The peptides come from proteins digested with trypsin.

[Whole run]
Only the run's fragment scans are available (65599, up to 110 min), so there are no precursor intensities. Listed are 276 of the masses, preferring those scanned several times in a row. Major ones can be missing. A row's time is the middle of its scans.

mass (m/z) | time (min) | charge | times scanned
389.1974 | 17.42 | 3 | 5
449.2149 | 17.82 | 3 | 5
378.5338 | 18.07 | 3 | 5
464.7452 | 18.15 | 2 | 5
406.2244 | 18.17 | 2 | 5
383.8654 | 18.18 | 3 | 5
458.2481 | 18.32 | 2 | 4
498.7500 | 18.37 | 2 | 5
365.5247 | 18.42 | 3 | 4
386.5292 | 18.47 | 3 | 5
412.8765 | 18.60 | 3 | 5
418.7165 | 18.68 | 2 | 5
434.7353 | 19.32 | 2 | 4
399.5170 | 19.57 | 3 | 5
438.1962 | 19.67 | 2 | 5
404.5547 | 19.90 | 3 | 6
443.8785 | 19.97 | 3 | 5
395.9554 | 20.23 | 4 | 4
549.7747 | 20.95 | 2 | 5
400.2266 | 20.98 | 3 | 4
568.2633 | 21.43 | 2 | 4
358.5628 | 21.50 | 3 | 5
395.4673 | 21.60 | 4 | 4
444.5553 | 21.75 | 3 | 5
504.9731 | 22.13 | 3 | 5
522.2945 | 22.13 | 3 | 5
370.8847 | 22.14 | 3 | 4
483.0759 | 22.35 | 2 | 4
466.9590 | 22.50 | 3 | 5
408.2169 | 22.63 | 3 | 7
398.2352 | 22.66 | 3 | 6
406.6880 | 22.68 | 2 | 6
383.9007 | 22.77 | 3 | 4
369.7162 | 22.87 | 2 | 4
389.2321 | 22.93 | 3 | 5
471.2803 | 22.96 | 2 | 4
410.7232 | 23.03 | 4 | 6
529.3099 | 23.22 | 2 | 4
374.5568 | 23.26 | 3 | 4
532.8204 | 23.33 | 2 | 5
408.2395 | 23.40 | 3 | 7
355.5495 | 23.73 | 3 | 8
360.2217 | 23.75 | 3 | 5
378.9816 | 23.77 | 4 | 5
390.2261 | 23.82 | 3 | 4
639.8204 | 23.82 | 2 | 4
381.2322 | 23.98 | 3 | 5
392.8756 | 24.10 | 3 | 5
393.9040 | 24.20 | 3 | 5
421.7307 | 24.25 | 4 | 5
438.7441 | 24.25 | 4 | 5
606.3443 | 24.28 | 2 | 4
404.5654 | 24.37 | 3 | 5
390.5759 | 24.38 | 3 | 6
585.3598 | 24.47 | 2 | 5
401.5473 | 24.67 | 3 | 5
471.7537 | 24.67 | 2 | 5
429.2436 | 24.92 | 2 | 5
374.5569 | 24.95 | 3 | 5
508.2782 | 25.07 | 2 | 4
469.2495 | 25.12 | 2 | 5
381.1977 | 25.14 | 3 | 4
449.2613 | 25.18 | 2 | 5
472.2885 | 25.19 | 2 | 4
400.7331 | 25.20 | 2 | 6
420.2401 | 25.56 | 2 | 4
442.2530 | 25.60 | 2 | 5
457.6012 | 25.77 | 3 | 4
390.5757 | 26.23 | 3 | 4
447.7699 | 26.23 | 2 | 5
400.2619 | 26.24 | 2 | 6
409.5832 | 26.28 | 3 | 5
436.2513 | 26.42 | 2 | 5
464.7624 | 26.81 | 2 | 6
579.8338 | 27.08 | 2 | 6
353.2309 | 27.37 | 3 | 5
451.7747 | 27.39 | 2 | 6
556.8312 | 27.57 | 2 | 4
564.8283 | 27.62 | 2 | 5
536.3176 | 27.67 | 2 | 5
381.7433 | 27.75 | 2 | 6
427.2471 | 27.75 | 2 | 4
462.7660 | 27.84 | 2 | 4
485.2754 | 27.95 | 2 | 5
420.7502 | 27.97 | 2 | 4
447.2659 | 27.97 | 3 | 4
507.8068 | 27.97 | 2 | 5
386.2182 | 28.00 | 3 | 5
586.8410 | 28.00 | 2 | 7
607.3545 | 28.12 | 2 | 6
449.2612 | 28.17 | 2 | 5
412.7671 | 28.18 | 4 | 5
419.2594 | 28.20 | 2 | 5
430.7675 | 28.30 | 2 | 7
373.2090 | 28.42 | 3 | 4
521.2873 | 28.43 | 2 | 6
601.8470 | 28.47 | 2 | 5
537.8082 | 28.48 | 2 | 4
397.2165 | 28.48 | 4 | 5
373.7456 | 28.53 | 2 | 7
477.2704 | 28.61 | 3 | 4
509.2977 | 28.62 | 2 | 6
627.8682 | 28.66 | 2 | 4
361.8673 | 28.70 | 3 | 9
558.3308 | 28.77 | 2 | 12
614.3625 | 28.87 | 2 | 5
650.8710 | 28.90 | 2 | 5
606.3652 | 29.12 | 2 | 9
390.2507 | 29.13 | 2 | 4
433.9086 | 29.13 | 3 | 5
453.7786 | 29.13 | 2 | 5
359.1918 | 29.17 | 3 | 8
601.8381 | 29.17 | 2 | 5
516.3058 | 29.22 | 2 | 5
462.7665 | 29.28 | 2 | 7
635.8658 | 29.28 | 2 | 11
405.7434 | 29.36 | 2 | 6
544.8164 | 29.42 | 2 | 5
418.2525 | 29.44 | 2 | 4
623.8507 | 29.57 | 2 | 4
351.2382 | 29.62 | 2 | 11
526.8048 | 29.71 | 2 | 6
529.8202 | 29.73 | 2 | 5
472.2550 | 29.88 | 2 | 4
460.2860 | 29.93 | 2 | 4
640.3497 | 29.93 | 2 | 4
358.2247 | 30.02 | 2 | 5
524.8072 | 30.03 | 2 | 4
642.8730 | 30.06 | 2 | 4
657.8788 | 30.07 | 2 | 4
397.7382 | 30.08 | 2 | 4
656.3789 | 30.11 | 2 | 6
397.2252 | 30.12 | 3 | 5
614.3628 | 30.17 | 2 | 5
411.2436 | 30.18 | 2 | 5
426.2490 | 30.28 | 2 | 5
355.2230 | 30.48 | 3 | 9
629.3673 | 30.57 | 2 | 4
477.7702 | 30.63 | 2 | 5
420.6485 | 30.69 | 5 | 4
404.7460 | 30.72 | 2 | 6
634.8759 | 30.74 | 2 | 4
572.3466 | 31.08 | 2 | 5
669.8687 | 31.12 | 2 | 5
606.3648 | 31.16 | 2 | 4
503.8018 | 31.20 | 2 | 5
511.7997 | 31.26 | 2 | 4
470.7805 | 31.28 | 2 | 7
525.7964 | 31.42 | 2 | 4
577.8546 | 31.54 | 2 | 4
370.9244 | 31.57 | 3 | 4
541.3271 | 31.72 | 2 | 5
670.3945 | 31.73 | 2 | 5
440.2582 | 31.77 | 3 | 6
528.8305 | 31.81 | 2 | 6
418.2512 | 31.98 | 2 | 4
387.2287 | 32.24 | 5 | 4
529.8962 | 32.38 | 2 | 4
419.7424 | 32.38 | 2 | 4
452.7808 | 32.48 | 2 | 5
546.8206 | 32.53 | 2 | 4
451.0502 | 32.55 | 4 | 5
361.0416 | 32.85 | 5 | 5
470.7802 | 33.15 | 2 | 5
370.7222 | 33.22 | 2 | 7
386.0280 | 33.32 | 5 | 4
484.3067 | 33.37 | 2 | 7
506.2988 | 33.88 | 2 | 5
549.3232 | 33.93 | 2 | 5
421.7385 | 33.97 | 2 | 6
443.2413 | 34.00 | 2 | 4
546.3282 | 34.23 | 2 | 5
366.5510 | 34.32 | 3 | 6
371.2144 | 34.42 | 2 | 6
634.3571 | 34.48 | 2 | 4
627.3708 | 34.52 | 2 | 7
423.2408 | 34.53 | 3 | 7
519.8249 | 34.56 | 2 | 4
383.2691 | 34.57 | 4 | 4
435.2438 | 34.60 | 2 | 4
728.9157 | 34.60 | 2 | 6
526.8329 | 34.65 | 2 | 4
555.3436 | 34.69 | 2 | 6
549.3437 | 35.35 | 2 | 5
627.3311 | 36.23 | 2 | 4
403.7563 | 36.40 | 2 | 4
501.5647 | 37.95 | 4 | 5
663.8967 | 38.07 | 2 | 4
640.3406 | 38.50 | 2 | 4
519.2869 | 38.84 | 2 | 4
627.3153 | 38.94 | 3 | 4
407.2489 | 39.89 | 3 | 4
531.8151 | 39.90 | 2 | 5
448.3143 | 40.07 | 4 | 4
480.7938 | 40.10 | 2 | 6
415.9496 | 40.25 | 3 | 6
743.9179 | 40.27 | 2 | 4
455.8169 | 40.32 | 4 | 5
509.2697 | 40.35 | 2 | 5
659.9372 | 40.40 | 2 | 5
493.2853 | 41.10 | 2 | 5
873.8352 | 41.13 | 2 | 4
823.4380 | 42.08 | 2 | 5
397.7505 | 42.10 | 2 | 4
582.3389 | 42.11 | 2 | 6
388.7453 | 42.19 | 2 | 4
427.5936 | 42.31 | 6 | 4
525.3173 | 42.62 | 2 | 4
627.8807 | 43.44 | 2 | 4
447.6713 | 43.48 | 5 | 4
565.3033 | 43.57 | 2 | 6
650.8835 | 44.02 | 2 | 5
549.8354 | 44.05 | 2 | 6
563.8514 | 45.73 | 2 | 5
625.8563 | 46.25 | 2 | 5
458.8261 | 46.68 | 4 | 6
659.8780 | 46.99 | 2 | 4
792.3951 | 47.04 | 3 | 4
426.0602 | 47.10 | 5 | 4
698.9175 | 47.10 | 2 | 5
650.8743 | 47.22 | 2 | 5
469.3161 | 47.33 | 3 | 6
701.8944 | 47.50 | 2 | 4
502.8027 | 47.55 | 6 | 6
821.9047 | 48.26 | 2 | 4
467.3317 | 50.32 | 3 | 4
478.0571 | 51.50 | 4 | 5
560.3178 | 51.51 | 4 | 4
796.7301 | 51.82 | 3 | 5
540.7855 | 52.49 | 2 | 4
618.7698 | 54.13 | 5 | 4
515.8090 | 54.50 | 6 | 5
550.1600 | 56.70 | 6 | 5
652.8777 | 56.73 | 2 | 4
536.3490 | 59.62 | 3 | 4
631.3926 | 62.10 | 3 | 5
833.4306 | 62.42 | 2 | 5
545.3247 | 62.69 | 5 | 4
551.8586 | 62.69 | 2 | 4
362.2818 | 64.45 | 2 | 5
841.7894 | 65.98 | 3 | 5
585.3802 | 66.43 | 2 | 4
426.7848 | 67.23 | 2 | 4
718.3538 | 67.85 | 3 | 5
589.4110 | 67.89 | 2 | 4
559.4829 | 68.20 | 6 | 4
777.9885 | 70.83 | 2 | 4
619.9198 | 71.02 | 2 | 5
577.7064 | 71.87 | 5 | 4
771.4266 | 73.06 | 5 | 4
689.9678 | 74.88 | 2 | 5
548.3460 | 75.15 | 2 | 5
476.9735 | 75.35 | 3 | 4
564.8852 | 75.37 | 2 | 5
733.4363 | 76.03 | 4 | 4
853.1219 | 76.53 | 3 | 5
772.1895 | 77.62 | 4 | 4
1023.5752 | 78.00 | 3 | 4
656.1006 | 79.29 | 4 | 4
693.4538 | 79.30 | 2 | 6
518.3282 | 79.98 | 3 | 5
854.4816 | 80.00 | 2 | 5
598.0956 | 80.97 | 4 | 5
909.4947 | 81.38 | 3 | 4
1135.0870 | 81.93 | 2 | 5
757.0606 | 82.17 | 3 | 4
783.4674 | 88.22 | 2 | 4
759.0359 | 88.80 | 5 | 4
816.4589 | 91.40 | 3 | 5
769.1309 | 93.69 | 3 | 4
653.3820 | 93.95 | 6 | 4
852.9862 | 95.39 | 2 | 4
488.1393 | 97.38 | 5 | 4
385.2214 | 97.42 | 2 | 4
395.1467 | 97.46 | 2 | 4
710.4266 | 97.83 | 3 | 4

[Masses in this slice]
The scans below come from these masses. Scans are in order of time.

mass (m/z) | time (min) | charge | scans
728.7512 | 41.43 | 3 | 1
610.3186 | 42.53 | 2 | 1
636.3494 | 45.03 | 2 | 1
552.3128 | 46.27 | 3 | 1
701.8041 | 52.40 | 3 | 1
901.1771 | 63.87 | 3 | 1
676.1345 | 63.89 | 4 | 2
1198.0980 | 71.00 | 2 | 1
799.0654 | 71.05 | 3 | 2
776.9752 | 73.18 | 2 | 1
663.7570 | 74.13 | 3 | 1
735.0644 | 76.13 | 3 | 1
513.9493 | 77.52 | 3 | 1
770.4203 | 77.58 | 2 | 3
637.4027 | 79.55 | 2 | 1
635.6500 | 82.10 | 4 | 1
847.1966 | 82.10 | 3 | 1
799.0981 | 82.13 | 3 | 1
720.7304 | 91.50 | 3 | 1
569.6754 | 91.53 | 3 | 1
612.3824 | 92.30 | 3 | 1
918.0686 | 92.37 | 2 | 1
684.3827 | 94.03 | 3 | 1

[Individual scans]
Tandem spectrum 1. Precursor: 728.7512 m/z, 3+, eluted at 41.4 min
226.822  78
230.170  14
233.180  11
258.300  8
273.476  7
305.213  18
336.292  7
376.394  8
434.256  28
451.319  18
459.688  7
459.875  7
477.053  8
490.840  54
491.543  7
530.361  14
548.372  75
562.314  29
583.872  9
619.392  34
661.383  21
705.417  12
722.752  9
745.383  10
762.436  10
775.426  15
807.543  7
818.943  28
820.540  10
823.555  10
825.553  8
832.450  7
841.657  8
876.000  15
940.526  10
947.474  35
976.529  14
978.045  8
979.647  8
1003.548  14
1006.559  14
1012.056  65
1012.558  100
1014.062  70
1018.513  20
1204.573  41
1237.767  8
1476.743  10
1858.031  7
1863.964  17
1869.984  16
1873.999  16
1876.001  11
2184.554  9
Peptide: (tmtpro)-EQVNGDAADK(tmtpro)PK(tmtpro)
Estimated confidence: 0.99
Peaks accounted for: 305.213 -> intact tag | 434.256 -> b1 | 451.319 -> y1 | 490.840 -> y3 2+ | 530.361 -> y2-H2O | 548.372 -> y2 | 562.314 -> b2 | 583.872 -> y5 2+ | 619.392 -> y6 2+ | 661.383 -> b3 | 705.417 -> y8 2+ | 722.752 -> precursor-H2O 3+ | 762.436 -> y9 2+ | 775.426 -> b4 | 818.943 -> b10 2+ | 832.450 -> b5 | 876.000 -> y11 2+ | 947.474 -> b6 | 1018.513 -> b7 | 1204.573 -> b9 | 1237.767 -> y6

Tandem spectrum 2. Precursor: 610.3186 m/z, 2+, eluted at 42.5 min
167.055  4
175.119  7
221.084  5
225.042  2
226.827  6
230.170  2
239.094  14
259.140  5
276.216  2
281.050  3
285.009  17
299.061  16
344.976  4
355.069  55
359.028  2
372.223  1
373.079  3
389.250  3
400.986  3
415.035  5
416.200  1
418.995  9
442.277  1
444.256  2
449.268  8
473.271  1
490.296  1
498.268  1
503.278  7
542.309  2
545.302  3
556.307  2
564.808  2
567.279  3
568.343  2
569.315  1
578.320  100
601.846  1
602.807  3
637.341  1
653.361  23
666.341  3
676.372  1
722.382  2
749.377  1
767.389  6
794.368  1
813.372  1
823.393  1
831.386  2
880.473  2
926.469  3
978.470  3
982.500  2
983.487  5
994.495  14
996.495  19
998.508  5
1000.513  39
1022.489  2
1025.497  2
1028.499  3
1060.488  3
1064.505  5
Peptide: (tmtpro)-M(ox)DYTLTR
Estimated confidence: 0.90
Peaks accounted for: 175.119 -> y1 | 259.140 -> y2-NH3 | 372.223 -> y3-NH3 | 389.250 -> y3 | 473.271 -> y4-NH3 | 490.296 -> y4 | 503.278 -> b2-CH4SO | 567.279 -> b2 | 578.320 -> precursor-CH4SO 2+ | 653.361 -> y5 | 666.341 -> b3-CH4SO | 767.389 -> b4-CH4SO | 813.372 -> b4-H2O | 831.386 -> b4 | 880.473 -> b5-CH4SO

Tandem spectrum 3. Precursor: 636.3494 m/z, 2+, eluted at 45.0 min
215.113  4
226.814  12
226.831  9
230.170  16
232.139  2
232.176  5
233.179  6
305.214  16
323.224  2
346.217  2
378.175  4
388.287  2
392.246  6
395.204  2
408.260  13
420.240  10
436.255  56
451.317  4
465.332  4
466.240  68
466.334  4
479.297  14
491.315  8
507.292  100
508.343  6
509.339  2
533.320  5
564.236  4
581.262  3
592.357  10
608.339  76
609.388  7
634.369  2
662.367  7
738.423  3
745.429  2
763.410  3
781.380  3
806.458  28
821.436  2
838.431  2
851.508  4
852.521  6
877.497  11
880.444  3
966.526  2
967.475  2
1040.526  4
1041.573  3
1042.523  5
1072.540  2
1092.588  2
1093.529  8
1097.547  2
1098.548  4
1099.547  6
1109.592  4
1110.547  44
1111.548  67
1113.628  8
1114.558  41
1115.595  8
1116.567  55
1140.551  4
Peptide: (tmtpro)-SVTVDAYGR
Estimated confidence: 0.99
Peaks accounted for: 215.113 -> y2-NH3 | 232.139 -> y2 | 305.214 -> intact tag | 378.175 -> y3-NH3 | 392.246 -> b1 | 395.204 -> y3 | 466.240 -> y4 | 491.315 -> b2 | 564.236 -> y5-NH3 | 581.262 -> y5 | 592.357 -> b3 | 781.380 -> y7 | 806.458 -> b5 | 877.497 -> b6 | 880.444 -> y8

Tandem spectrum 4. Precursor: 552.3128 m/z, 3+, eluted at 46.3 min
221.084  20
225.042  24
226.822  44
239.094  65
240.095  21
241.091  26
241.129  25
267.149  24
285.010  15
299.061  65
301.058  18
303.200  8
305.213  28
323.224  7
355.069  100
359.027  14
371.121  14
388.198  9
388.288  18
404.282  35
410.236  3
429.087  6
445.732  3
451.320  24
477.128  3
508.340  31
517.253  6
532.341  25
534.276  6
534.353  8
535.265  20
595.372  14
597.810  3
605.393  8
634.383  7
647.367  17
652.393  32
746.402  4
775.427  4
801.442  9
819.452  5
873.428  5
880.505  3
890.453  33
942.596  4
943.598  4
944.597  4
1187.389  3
Peptide: (tmtpro)-VQN(deam)QDLGSGK(tmtpro)
Estimated confidence: 0.95
Peaks accounted for: 305.213 -> intact tag | 404.282 -> b1 | 451.320 -> y1 | 508.340 -> y2 | 532.341 -> b2 | 595.372 -> y3 | 634.383 -> y4-H2O | 647.367 -> b3 | 652.393 -> y4 | 775.427 -> b4 | 873.428 -> b5-NH3 | 880.505 -> y6 | 890.453 -> b5

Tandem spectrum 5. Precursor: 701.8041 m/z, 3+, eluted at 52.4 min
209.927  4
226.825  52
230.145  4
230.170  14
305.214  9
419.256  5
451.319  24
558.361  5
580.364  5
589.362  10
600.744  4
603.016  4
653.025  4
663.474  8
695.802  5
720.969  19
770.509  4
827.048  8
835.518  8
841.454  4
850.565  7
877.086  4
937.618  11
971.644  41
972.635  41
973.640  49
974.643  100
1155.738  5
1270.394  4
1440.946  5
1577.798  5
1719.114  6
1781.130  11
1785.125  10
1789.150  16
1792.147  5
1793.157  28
Peptide: (tmtpro)-VK(tmtpro)K(tmtpro)GDVLK(tmtpro)
Estimated confidence: 0.98
Peaks accounted for: 305.214 -> intact tag | 451.319 -> y1 | 663.474 -> y3 | 695.802 -> precursor-H2O 3+ | 720.969 -> b5 2+ | 770.509 -> b6 2+ | 827.048 -> b7 2+ | 835.518 -> y5 | 850.565 -> y7 2+ | 1440.946 -> b5

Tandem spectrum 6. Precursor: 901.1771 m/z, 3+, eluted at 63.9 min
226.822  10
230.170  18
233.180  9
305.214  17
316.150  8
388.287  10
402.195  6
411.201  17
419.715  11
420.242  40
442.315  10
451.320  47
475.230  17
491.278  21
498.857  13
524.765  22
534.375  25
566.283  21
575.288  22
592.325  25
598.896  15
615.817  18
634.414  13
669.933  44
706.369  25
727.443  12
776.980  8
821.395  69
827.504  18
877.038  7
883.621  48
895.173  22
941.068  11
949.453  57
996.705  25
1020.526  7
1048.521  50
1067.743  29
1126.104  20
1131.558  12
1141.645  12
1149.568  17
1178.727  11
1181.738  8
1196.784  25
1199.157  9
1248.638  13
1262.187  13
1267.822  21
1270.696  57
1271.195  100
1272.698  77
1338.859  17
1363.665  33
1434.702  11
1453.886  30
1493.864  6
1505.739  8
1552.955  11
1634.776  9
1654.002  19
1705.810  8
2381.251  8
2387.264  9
Peptide: (tmtpro)-DATNDQVTVDAAEAIK(tmtpro)K(tmtpro)
Estimated confidence: 0.99
Peaks accounted for: 305.214 -> intact tag | 316.150 -> TVD internal | 420.242 -> b1 | 442.315 -> y2 2+ | 451.320 -> y1 | 491.278 -> b2 | 498.857 -> y3 2+ | 534.375 -> y4 2+ | 592.325 -> b3 | 598.896 -> y5 2+ | 634.414 -> y6 2+ | 669.933 -> y7 2+ | 706.369 -> b4 | 727.443 -> y8 2+ | 776.980 -> y9 2+ | 821.395 -> b5 | 827.504 -> y10 2+ | 877.038 -> y11 2+ | 883.621 -> y2 | 895.173 -> precursor-H2O 3+ | 941.068 -> y12 2+ | 949.453 -> b6 | 996.705 -> y3 | 1020.526 -> a7 | 1048.521 -> b7 | 1067.743 -> y4 | 1126.104 -> b16 2+ | 1131.558 -> b8-H2O | 1141.645 -> y16 2+ | 1149.568 -> b8 | 1196.784 -> y5 | 1248.638 -> b9 | 1267.822 -> y6 | 1338.859 -> y7 | 1363.665 -> b10 | 1434.702 -> b11 | 1453.886 -> y8 | 1505.739 -> b12 | 1552.955 -> y9 | 1634.776 -> b13 | 1654.002 -> y10 | 1705.810 -> b14

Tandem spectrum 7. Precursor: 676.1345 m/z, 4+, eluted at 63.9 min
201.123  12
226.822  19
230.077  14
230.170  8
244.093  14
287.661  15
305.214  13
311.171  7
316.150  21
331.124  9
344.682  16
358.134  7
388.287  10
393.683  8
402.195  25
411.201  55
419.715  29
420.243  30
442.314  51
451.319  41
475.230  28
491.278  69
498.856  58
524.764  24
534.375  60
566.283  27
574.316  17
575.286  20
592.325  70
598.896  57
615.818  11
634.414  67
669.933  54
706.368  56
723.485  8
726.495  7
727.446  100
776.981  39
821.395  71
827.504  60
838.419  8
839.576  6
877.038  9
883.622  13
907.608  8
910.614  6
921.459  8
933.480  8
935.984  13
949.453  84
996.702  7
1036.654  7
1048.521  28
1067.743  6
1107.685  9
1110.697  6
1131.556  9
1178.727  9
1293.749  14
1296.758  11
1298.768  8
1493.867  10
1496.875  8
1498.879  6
Same neutral mass as scan 6, in a different charge state and at about the same time. Recurring here: scan 6's y4 2+, y5 2+, y6 2+, y7 2+, y8 2+, y9 2+, y10 2+ and y11 2+.
Peptide: (tmtpro)-DATNDQVTVDAAEAIK(tmtpro)K(tmtpro)
Estimated confidence: 0.99
Peaks accounted for: 201.123 -> VT internal | 230.077 -> ND internal | 244.093 -> DQ internal | 305.214 -> intact tag | 316.150 -> TVD internal | 331.124 -> TND internal | 358.134 -> NDQ internal | 420.243 -> b1 | 442.314 -> y2 2+ | 451.319 -> y1 | 491.278 -> b2 | 498.856 -> y3 2+ | 534.375 -> y4 2+ | 574.316 -> b3-H2O | 592.325 -> b3 | 598.896 -> y5 2+ | 634.414 -> y6 2+ | 669.933 -> y7 2+ | 706.368 -> b4 | 727.446 -> y8 2+ | 776.981 -> y9 2+ | 821.395 -> b5 | 827.504 -> y10 2+ | 877.038 -> y11 2+ | 883.622 -> y2 | 921.459 -> a6 | 949.453 -> b6 | 996.702 -> y3 | 1048.521 -> b7 | 1067.743 -> y4 | 1131.556 -> b8-H2O

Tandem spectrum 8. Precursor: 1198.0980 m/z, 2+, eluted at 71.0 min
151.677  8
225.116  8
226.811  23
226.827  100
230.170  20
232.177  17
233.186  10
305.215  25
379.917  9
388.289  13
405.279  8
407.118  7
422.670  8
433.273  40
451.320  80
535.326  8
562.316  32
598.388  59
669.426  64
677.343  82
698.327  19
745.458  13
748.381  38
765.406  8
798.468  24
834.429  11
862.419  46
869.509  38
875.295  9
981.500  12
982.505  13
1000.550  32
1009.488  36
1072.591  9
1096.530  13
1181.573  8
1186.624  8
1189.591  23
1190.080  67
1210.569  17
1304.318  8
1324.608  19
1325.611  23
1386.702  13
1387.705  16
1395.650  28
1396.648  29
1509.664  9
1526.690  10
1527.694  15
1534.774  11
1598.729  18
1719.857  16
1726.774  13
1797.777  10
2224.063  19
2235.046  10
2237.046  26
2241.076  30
Peptide: (tmtpro)-QEDANFSNNAMAEAFK(tmtpro)
Estimated confidence: 0.99
Peaks accounted for: 305.215 -> intact tag | 405.279 -> a1 | 433.273 -> b1 | 451.320 -> y1 | 562.316 -> b2 | 598.388 -> y2 | 669.426 -> y3 | 677.343 -> b3 | 748.381 -> b4 | 798.468 -> y4 | 834.429 -> a5 | 862.419 -> b5 | 869.509 -> y5 | 981.500 -> a6 | 982.505 -> a6 M+1 | 1000.550 -> y6 | 1009.488 -> b6 | 1096.530 -> b7 | 1189.591 -> precursor-NH3 2+ | 1210.569 -> b8 | 1324.608 -> b9 | 1325.611 -> b9 M+1 | 1386.702 -> y10 | 1387.705 -> y10 M+1 | 1395.650 -> b10 | 1396.648 -> b10 M+1 | 1509.664 -> b11-NH3 | 1526.690 -> b11 | 1527.694 -> b11 M+1 | 1726.774 -> b13

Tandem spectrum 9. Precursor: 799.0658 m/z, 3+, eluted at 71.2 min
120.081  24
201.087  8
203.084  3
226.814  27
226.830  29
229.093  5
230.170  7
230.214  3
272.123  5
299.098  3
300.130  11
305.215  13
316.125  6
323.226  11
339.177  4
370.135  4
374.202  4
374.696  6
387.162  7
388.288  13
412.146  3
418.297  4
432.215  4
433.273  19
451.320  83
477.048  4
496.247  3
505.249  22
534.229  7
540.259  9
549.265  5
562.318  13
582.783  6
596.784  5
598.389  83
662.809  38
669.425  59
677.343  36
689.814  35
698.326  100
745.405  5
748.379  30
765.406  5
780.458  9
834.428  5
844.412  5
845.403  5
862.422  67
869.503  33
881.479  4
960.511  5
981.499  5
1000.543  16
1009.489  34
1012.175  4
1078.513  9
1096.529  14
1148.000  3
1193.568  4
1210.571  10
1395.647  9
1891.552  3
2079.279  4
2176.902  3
Same neutral mass as scan 8, at another charge and at about the same time. Shared peaks include that scan's b7, b8, b10, y1, y2, y3, y5 and y6.
Peptide: (tmtpro)-QEDANFSNNAMAEAFK(tmtpro)
Estimated confidence: 0.99
Peaks accounted for: 120.081 -> imm(F) | 201.087 -> AE internal | 203.084 -> AM internal | 229.093 -> NN internal | 272.123 -> AEA internal | 300.130 -> NNA internal | 305.215 -> intact tag | 316.125 -> SNN internal | 387.162 -> SNNA internal | 433.273 -> b1 | 451.320 -> y1 | 562.318 -> b2 | 598.389 -> y2 | 669.425 -> y3 | 677.343 -> b3 | 748.379 -> b4 | 780.458 -> y4-H2O | 834.428 -> a5 | 844.412 -> b5-H2O | 845.403 -> b5-NH3 | 862.422 -> b5 | 869.503 -> y5 | 981.499 -> a6 | 1000.543 -> y6 | 1009.489 -> b6 | 1078.513 -> b7-H2O | 1096.529 -> b7 | 1210.571 -> b8 | 1395.647 -> b10

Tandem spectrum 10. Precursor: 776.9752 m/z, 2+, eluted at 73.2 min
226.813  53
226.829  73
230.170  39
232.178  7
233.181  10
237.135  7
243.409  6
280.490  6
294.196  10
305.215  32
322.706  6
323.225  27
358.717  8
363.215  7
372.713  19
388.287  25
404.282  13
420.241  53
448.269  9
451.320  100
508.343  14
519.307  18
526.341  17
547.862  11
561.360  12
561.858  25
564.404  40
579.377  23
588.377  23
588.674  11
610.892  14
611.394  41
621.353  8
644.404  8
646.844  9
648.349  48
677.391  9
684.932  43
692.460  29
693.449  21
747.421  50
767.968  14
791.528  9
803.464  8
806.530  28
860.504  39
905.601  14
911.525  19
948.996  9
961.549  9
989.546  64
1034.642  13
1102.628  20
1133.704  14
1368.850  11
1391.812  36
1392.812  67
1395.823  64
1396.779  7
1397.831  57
Peptide: (tmtpro)-DVEVLQ(deam)IK(tmtpro)
Estimated confidence: 0.99
Peaks accounted for: 305.215 -> intact tag | 420.241 -> b1 | 451.320 -> y1 | 519.307 -> b2 | 564.404 -> y2 | 648.349 -> b3 | 693.449 -> y3 | 747.421 -> b4 | 767.968 -> precursor-H2O 2+ | 806.530 -> y4 | 860.504 -> b5 | 905.601 -> y5 | 961.549 -> a6 | 989.546 -> b6 | 1034.642 -> y6 | 1102.628 -> b7 | 1133.704 -> y7

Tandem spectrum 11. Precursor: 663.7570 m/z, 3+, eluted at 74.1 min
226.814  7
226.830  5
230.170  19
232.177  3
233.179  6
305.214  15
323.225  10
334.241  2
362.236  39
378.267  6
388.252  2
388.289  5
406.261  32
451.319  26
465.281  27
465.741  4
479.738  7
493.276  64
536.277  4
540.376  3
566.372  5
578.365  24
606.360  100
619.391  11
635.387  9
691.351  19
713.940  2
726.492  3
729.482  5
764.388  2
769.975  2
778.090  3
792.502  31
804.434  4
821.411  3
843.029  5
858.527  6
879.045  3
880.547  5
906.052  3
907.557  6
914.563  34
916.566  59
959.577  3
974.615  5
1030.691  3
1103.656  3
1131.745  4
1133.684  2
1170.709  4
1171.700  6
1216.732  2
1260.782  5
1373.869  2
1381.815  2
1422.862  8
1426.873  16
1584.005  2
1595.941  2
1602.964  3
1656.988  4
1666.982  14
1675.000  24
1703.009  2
Peptide: (tmtpro)-TPLLETFK(tmtpro)K(tmtpro)
Estimated confidence: 0.99
Peaks accounted for: 305.214 -> intact tag | 378.267 -> a1 | 406.261 -> b1 | 451.319 -> y1 | 566.372 -> y4 2+ | 729.482 -> b4 | 769.975 -> b8 2+ | 792.502 -> y8 2+ | 858.527 -> b5 | 959.577 -> b6 | 1030.691 -> y3 | 1131.745 -> y4 | 1260.782 -> y5 | 1373.869 -> y6 | 1584.005 -> y8

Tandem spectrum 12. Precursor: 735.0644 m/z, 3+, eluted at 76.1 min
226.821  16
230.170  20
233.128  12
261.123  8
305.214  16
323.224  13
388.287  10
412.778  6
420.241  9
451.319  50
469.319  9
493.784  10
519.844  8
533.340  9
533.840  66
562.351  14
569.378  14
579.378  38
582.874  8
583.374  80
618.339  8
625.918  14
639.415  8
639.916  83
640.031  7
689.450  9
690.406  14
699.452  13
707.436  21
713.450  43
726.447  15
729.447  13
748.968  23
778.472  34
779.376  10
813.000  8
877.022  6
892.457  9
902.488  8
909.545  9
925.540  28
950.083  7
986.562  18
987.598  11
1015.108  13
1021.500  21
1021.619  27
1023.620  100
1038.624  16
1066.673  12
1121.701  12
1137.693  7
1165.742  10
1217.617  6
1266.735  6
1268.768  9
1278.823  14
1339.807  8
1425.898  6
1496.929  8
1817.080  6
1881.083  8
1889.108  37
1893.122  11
Peptide: (tmtpro)-N(deam)EETLEPVPYFQK(tmtpro)
Estimated confidence: 0.99
Peaks accounted for: 305.214 -> intact tag | 420.241 -> b1 | 451.319 -> y1 | 493.784 -> y5 2+ | 562.351 -> y2-NH3 | 579.378 -> y2 | 726.447 -> y3 | 779.376 -> b4 | 892.457 -> b5 | 986.562 -> y5 | 1021.500 -> b6 | 1217.617 -> b8

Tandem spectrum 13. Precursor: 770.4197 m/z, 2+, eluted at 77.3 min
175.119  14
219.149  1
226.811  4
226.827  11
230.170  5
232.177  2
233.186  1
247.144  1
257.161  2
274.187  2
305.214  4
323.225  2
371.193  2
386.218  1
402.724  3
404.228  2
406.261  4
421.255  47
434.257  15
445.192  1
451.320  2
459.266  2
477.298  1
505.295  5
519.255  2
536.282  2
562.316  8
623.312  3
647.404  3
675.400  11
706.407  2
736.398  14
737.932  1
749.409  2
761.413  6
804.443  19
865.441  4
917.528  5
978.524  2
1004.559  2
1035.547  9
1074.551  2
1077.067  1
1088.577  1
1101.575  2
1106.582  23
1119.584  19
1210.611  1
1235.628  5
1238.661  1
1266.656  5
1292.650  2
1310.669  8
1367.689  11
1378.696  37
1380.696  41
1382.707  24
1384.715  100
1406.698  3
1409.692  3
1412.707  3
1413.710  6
Peptide: (tmtpro)-EAGIELSDFVR
Estimated confidence: 0.99
Peaks accounted for: 175.119 -> y1 | 219.149 -> FV-CO internal | 247.144 -> FV internal | 257.161 -> y2-NH3 | 274.187 -> y2 | 305.214 -> intact tag | 371.193 -> AGIE internal | 404.228 -> y3-NH3 | 406.261 -> a1 | 421.255 -> y3 | 434.257 -> b1 | 445.192 -> ELSD internal | 477.298 -> a2 | 505.295 -> b2 | 519.255 -> y4-NH3 | 536.282 -> y4 | 562.316 -> b3 | 623.312 -> y5 | 647.404 -> a4 | 675.400 -> b4 | 736.398 -> y6 | 761.413 -> precursor-H2O 2+ | 804.443 -> b5 | 865.441 -> y7 | 917.528 -> b6 | 978.524 -> y8 | 1004.559 -> b7 | 1035.547 -> y9 | 1088.577 -> y10-H2O | 1101.575 -> b8-H2O | 1106.582 -> y10 | 1119.584 -> b8 | 1238.661 -> a9 | 1266.656 -> b9

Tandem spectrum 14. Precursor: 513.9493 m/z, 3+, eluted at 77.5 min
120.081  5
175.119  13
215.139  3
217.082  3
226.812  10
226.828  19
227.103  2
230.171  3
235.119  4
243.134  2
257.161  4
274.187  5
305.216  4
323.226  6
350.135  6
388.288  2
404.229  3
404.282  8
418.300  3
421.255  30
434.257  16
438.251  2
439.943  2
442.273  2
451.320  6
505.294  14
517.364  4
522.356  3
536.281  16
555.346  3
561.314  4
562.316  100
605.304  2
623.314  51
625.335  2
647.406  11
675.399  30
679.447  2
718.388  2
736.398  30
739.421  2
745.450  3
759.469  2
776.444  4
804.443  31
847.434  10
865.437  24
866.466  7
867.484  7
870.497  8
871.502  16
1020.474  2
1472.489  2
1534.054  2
Same neutral mass as scan 13, in a different charge state and at about the same time. Recurring here: scan 13's b5, y1, y2, y3, y4, y5, y6 and y7.
Peptide: (tmtpro)-EAGIELSDFVR
Estimated confidence: 0.99
Peaks accounted for: 120.081 -> imm(F) | 175.119 -> y1 | 215.139 -> IE-CO internal | 243.134 -> IE internal | 257.161 -> y2-NH3 | 274.187 -> y2 | 305.216 -> intact tag | 350.135 -> SDF internal | 404.229 -> y3-NH3 | 421.255 -> y3 | 434.257 -> b1 | 505.294 -> b2 | 536.281 -> y4 | 562.316 -> b3 | 605.304 -> y5-H2O | 623.314 -> y5 | 647.406 -> a4 | 675.399 -> b4 | 718.388 -> y6-H2O | 736.398 -> y6 | 776.444 -> a5 | 804.443 -> b5 | 847.434 -> y7-H2O | 865.437 -> y7

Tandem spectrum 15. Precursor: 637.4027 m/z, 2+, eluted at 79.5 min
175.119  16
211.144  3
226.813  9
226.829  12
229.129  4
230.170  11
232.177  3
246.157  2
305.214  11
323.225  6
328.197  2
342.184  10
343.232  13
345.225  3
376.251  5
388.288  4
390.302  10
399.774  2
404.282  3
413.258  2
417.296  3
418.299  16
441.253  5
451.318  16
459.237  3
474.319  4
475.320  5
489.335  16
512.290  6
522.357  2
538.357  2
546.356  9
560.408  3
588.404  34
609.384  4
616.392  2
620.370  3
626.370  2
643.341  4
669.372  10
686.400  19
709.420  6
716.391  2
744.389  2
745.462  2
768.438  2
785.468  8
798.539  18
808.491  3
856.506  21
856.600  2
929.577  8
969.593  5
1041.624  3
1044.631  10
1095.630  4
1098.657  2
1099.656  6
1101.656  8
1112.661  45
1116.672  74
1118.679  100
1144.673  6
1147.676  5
Peptide: (tmtpro)-IAVPLMVAR
Estimated confidence: 0.99
Peaks accounted for: 175.119 -> y1 | 229.129 -> y2-NH3 | 246.157 -> y2 | 305.214 -> intact tag | 328.197 -> y3-NH3 | 342.184 -> PLM internal | 345.225 -> y3 | 390.302 -> a1 | 418.299 -> b1 | 441.253 -> VPLM internal | 459.237 -> y4-NH3 | 489.335 -> b2 | 512.290 -> PLMVA internal | 560.408 -> a3 | 588.404 -> b3 | 669.372 -> y6-NH3 | 686.400 -> y6 | 768.438 -> y7-NH3 | 785.468 -> y7 | 798.539 -> b5 | 856.506 -> y8 | 929.577 -> b6

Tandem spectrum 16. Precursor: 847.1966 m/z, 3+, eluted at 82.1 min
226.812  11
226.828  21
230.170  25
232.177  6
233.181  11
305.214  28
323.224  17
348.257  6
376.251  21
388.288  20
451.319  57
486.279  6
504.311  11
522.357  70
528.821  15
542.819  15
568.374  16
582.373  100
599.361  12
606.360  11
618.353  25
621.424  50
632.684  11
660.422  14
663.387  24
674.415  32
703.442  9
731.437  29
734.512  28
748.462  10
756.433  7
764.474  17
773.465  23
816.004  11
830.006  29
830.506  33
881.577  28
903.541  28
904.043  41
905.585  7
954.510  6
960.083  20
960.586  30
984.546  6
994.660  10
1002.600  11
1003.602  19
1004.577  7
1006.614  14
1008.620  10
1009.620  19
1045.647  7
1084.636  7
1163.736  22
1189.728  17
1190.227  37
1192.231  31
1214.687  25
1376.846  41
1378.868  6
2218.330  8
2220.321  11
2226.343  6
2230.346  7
Peptide: (tmtpro)-AQNLK(tmtpro)PSPTLFLVAK(tmtpro)
Estimated confidence: 0.99
Peaks accounted for: 305.214 -> intact tag | 348.257 -> a1 | 376.251 -> b1 | 451.319 -> y1 | 504.311 -> b2 | 522.357 -> y2 | 582.373 -> b5 2+ | 618.353 -> b3 | 621.424 -> y3 | 674.415 -> b7 2+ | 703.442 -> a4 | 731.437 -> b4 | 734.512 -> y4 | 773.465 -> b9 2+ | 830.006 -> b10 2+ | 830.506 -> b10 2+ M+1 | 881.577 -> y5 | 903.541 -> b11 2+ | 904.043 -> b11 2+ M+1 | 960.083 -> b12 2+ | 960.586 -> b12 2+ M+1 | 994.660 -> y6 | 1009.620 -> b13 2+ | 1163.736 -> b5 | 1376.846 -> y10

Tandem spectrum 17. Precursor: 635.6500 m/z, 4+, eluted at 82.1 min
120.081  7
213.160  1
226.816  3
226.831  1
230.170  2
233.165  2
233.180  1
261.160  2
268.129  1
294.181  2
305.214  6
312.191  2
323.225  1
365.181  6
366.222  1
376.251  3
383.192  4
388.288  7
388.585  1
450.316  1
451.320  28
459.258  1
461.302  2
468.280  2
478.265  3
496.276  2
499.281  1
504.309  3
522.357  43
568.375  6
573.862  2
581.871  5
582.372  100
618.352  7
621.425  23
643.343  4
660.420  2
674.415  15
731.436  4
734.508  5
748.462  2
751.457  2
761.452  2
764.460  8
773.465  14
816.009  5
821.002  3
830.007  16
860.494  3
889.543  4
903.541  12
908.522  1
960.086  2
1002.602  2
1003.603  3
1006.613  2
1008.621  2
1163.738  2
The same neutral mass as scan 16, in a different charge state and at about the same time. Recurring here: scan 16's b9 2+, b10 2+, b11 2+, b12 2+, y1, y2, y3 and y4.
Peptide: (tmtpro)-AQNLK(tmtpro)PSPTLFLVAK(tmtpro)
Estimated confidence: 0.99
Peaks accounted for: 120.081 -> imm(F) | 213.160 -> LV internal | 233.165 -> LF-CO internal | 261.160 -> LF internal | 294.181 -> PTL-H2O internal | 305.214 -> intact tag | 312.191 -> PTL internal | 376.251 -> b1 | 383.192 -> PSPT internal | 451.320 -> y1 | 459.258 -> PTLF internal | 496.276 -> PSPTL internal | 504.309 -> b2 | 522.357 -> y2 | 573.862 -> b5-NH3 2+ | 582.372 -> b5 2+ | 618.352 -> b3 | 621.425 -> y3 | 643.343 -> PSPTLF internal | 674.415 -> b7 2+ | 731.436 -> b4 | 734.508 -> y4 | 764.460 -> b9-H2O 2+ | 773.465 -> b9 2+ | 821.002 -> b10-H2O 2+ | 830.007 -> b10 2+ | 903.541 -> b11 2+ | 960.086 -> b12 2+ | 1163.738 -> b5

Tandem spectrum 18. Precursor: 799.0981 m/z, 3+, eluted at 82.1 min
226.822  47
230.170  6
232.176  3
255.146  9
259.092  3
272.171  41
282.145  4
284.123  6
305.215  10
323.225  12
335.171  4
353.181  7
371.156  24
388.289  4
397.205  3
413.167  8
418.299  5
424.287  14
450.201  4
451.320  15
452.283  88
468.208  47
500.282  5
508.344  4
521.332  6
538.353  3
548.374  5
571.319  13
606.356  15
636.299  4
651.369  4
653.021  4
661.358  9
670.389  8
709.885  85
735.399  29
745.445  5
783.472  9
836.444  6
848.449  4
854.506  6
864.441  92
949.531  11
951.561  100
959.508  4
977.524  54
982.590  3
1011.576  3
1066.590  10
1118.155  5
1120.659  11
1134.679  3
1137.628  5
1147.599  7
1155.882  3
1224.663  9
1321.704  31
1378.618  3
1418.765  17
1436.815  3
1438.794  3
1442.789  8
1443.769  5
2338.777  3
Peptide: (tmtpro)-FPGEELPPSADPALVAVEPR
Estimated confidence: 0.99
Peaks accounted for: 255.146 -> y2-NH3 | 259.092 -> EE internal | 272.171 -> y2 | 282.145 -> PPS internal | 284.123 -> PGE internal | 305.215 -> intact tag | 353.181 -> PPSA internal | 371.156 -> PSAD internal | 397.205 -> DPAL internal | 413.167 -> PGEE internal | 424.287 -> a1 | 452.283 -> b1 | 468.208 -> PPSAD internal | 500.282 -> y4 | 571.319 -> y5 | 606.356 -> b3 | 661.358 -> y13 2+ | 670.389 -> y6 | 709.885 -> y14 2+ | 735.399 -> b4 | 783.472 -> y7 | 836.444 -> a5 | 854.506 -> y8 | 864.441 -> b5 | 949.531 -> a6 | 951.561 -> y9 | 959.508 -> b6-H2O | 977.524 -> b6 | 1066.590 -> y10 | 1137.628 -> y11 | 1224.663 -> y12 | 1321.704 -> y13 | 1418.765 -> y14

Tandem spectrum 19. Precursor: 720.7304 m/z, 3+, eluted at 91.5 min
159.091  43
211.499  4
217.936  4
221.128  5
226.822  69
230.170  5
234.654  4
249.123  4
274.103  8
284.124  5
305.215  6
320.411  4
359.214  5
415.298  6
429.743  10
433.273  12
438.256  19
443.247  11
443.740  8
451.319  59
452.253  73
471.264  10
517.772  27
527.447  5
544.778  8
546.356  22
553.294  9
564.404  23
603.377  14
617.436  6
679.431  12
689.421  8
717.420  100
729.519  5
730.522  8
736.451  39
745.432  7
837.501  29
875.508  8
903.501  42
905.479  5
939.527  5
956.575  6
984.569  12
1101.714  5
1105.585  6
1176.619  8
Peptide: (tmtpro)-GAIGNWMAAFTGDIK(tmtpro)
Estimated confidence: 0.99
Peaks accounted for: 159.091 -> imm(W) | 221.128 -> FT-CO internal | 249.123 -> FT internal | 274.103 -> TGD internal | 305.215 -> intact tag | 433.273 -> b2 | 451.319 -> y1 | 546.356 -> b3 | 564.404 -> y2 | 603.377 -> b4 | 679.431 -> y3 | 689.421 -> a5 | 717.420 -> b5 | 736.451 -> y4 | 837.501 -> y5 | 875.508 -> a6 | 903.501 -> b6 | 984.569 -> y6 | 1105.585 -> b8 | 1176.619 -> b9

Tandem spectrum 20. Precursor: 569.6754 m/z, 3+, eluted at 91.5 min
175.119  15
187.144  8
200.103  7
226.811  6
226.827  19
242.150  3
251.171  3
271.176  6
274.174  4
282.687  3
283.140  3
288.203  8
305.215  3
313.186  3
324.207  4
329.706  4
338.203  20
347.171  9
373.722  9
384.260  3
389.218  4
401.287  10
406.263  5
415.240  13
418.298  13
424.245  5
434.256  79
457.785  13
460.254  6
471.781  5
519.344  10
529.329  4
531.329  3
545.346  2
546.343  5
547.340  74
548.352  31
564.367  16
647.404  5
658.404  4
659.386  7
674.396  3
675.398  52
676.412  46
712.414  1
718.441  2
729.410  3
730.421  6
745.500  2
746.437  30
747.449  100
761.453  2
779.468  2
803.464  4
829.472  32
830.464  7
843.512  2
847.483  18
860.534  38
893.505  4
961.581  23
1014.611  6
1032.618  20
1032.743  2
Peptide: (tmtpro)-EIQATIAQFLIR
Estimated confidence: 0.95
Peaks accounted for: 175.119 -> y1 | 200.103 -> QA internal | 242.150 -> IQ internal | 271.176 -> y2-NH3 | 288.203 -> y2 | 305.215 -> intact tag | 313.186 -> IQA internal | 347.171 -> AQF internal | 384.260 -> y3-NH3 | 389.218 -> QFL internal | 401.287 -> y3 | 406.263 -> a1 | 434.256 -> b1 | 460.254 -> IAQF internal | 519.344 -> a2 | 529.329 -> b2-H2O | 531.329 -> y4-NH3 | 547.340 -> b2 | 548.352 -> y4 | 647.404 -> a3 | 659.386 -> y5-NH3 | 675.398 -> b3 | 676.412 -> y5 | 718.441 -> a4 | 729.410 -> b4-NH3 | 730.421 -> y6-NH3 | 746.437 -> b4 | 747.449 -> y6 | 829.472 -> b5-H2O | 830.464 -> b5-NH3 | 843.512 -> y7-NH3 | 847.483 -> b5 | 860.534 -> y7 | 961.581 -> y8 | 1014.611 -> y9-H2O | 1032.618 -> y9

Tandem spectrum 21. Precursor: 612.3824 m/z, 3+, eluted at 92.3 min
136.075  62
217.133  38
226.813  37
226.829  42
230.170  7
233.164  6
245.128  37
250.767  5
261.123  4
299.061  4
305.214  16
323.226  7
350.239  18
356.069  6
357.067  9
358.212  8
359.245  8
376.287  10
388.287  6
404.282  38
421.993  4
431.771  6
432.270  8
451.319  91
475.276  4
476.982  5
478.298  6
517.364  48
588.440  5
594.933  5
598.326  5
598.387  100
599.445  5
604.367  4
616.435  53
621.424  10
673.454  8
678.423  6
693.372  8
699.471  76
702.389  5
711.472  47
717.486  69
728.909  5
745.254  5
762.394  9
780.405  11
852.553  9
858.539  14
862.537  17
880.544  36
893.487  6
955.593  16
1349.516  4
Peptide: (tmtpro)-VLVTYPFLFK(tmtpro)
Estimated confidence: 0.99
Peaks accounted for: 136.075 -> imm(Y) | 217.133 -> PF-CO internal | 245.128 -> PF internal | 261.123 -> YP internal | 305.214 -> intact tag | 358.212 -> PFL internal | 376.287 -> a1 | 404.282 -> b1 | 451.319 -> y1 | 478.298 -> y5 2+ | 517.364 -> b2 | 588.440 -> a3 | 598.387 -> y2 | 616.435 -> b3 | 699.471 -> b4-H2O | 711.472 -> y3 | 717.486 -> b4 | 852.553 -> a5 | 858.539 -> y4 | 862.537 -> b5-H2O | 880.544 -> b5 | 955.593 -> y5

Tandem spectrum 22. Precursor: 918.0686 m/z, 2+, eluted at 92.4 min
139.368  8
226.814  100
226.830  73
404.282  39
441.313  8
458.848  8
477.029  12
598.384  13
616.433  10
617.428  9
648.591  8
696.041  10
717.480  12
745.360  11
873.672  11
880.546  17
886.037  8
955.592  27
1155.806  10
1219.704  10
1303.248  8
Same neutral mass as scan 21, in a different charge state and at about the same time. The peaks in common include that scan's b1, b3, b4, b5, y2 and y5.
Peptide: (tmtpro)-VLVTYPFLFK(tmtpro)
Estimated confidence: 0.99
Peaks accounted for: 404.282 -> b1 | 598.384 -> y2 | 616.433 -> b3 | 717.480 -> b4 | 880.546 -> b5 | 955.592 -> y5 | 1219.704 -> y7

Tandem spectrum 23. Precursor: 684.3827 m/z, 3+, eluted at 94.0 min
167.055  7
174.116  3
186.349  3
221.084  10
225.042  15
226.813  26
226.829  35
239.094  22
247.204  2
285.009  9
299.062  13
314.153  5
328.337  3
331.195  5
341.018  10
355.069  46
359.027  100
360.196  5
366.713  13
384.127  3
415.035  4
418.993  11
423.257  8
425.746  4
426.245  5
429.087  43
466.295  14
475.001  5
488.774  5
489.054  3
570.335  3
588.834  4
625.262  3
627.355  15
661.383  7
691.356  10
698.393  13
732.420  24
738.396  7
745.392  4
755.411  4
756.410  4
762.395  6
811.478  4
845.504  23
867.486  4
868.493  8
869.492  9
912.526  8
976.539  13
Peptide: (tmtpro)-VEQALMVTIAGIAAGM(ox)R
Estimated confidence: 0.90
Peaks accounted for: 570.335 -> y6-CH4SO | 627.355 -> y7-CH4SO | 661.383 -> b3 | 691.356 -> y7 | 698.393 -> y8-CH4SO | 732.420 -> b4 | 762.395 -> y8 | 811.478 -> y9-CH4SO | 845.504 -> b5 | 912.526 -> y10-CH4SO | 976.539 -> b6

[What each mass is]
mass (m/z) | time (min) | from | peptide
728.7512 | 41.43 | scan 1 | (tmtpro)-EQVNGDAADK(tmtpro)PK(tmtpro)
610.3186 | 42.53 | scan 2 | (tmtpro)-M(ox)DYTLTR
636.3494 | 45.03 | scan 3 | (tmtpro)-SVTVDAYGR
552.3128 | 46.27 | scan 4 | (tmtpro)-VQN(deam)QDLGSGK(tmtpro)
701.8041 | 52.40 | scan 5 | (tmtpro)-VK(tmtpro)K(tmtpro)GDVLK(tmtpro)
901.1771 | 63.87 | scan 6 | (tmtpro)-DATNDQVTVDAAEAIK(tmtpro)K(tmtpro)
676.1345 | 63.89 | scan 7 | (tmtpro)-DATNDQVTVDAAEAIK(tmtpro)K(tmtpro)
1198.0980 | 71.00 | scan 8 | (tmtpro)-QEDANFSNNAMAEAFK(tmtpro)
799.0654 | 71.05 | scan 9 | (tmtpro)-QEDANFSNNAMAEAFK(tmtpro)
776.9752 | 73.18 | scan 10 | (tmtpro)-DVEVLQ(deam)IK(tmtpro)
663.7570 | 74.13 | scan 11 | (tmtpro)-TPLLETFK(tmtpro)K(tmtpro)
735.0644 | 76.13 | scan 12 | (tmtpro)-N(deam)EETLEPVPYFQK(tmtpro)
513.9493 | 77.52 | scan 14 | (tmtpro)-EAGIELSDFVR
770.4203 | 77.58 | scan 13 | (tmtpro)-EAGIELSDFVR
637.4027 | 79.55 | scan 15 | (tmtpro)-IAVPLMVAR
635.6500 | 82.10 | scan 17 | (tmtpro)-AQNLK(tmtpro)PSPTLFLVAK(tmtpro)
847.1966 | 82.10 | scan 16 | (tmtpro)-AQNLK(tmtpro)PSPTLFLVAK(tmtpro)
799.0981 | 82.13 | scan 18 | (tmtpro)-FPGEELPPSADPALVAVEPR
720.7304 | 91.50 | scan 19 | (tmtpro)-GAIGNWMAAFTGDIK(tmtpro)
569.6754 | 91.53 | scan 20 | (tmtpro)-EIQATIAQFLIR
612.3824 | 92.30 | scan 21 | (tmtpro)-VLVTYPFLFK(tmtpro)
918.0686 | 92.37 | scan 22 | (tmtpro)-VLVTYPFLFK(tmtpro)
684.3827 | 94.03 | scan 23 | (tmtpro)-VEQALMVTIAGIAAGM(ox)R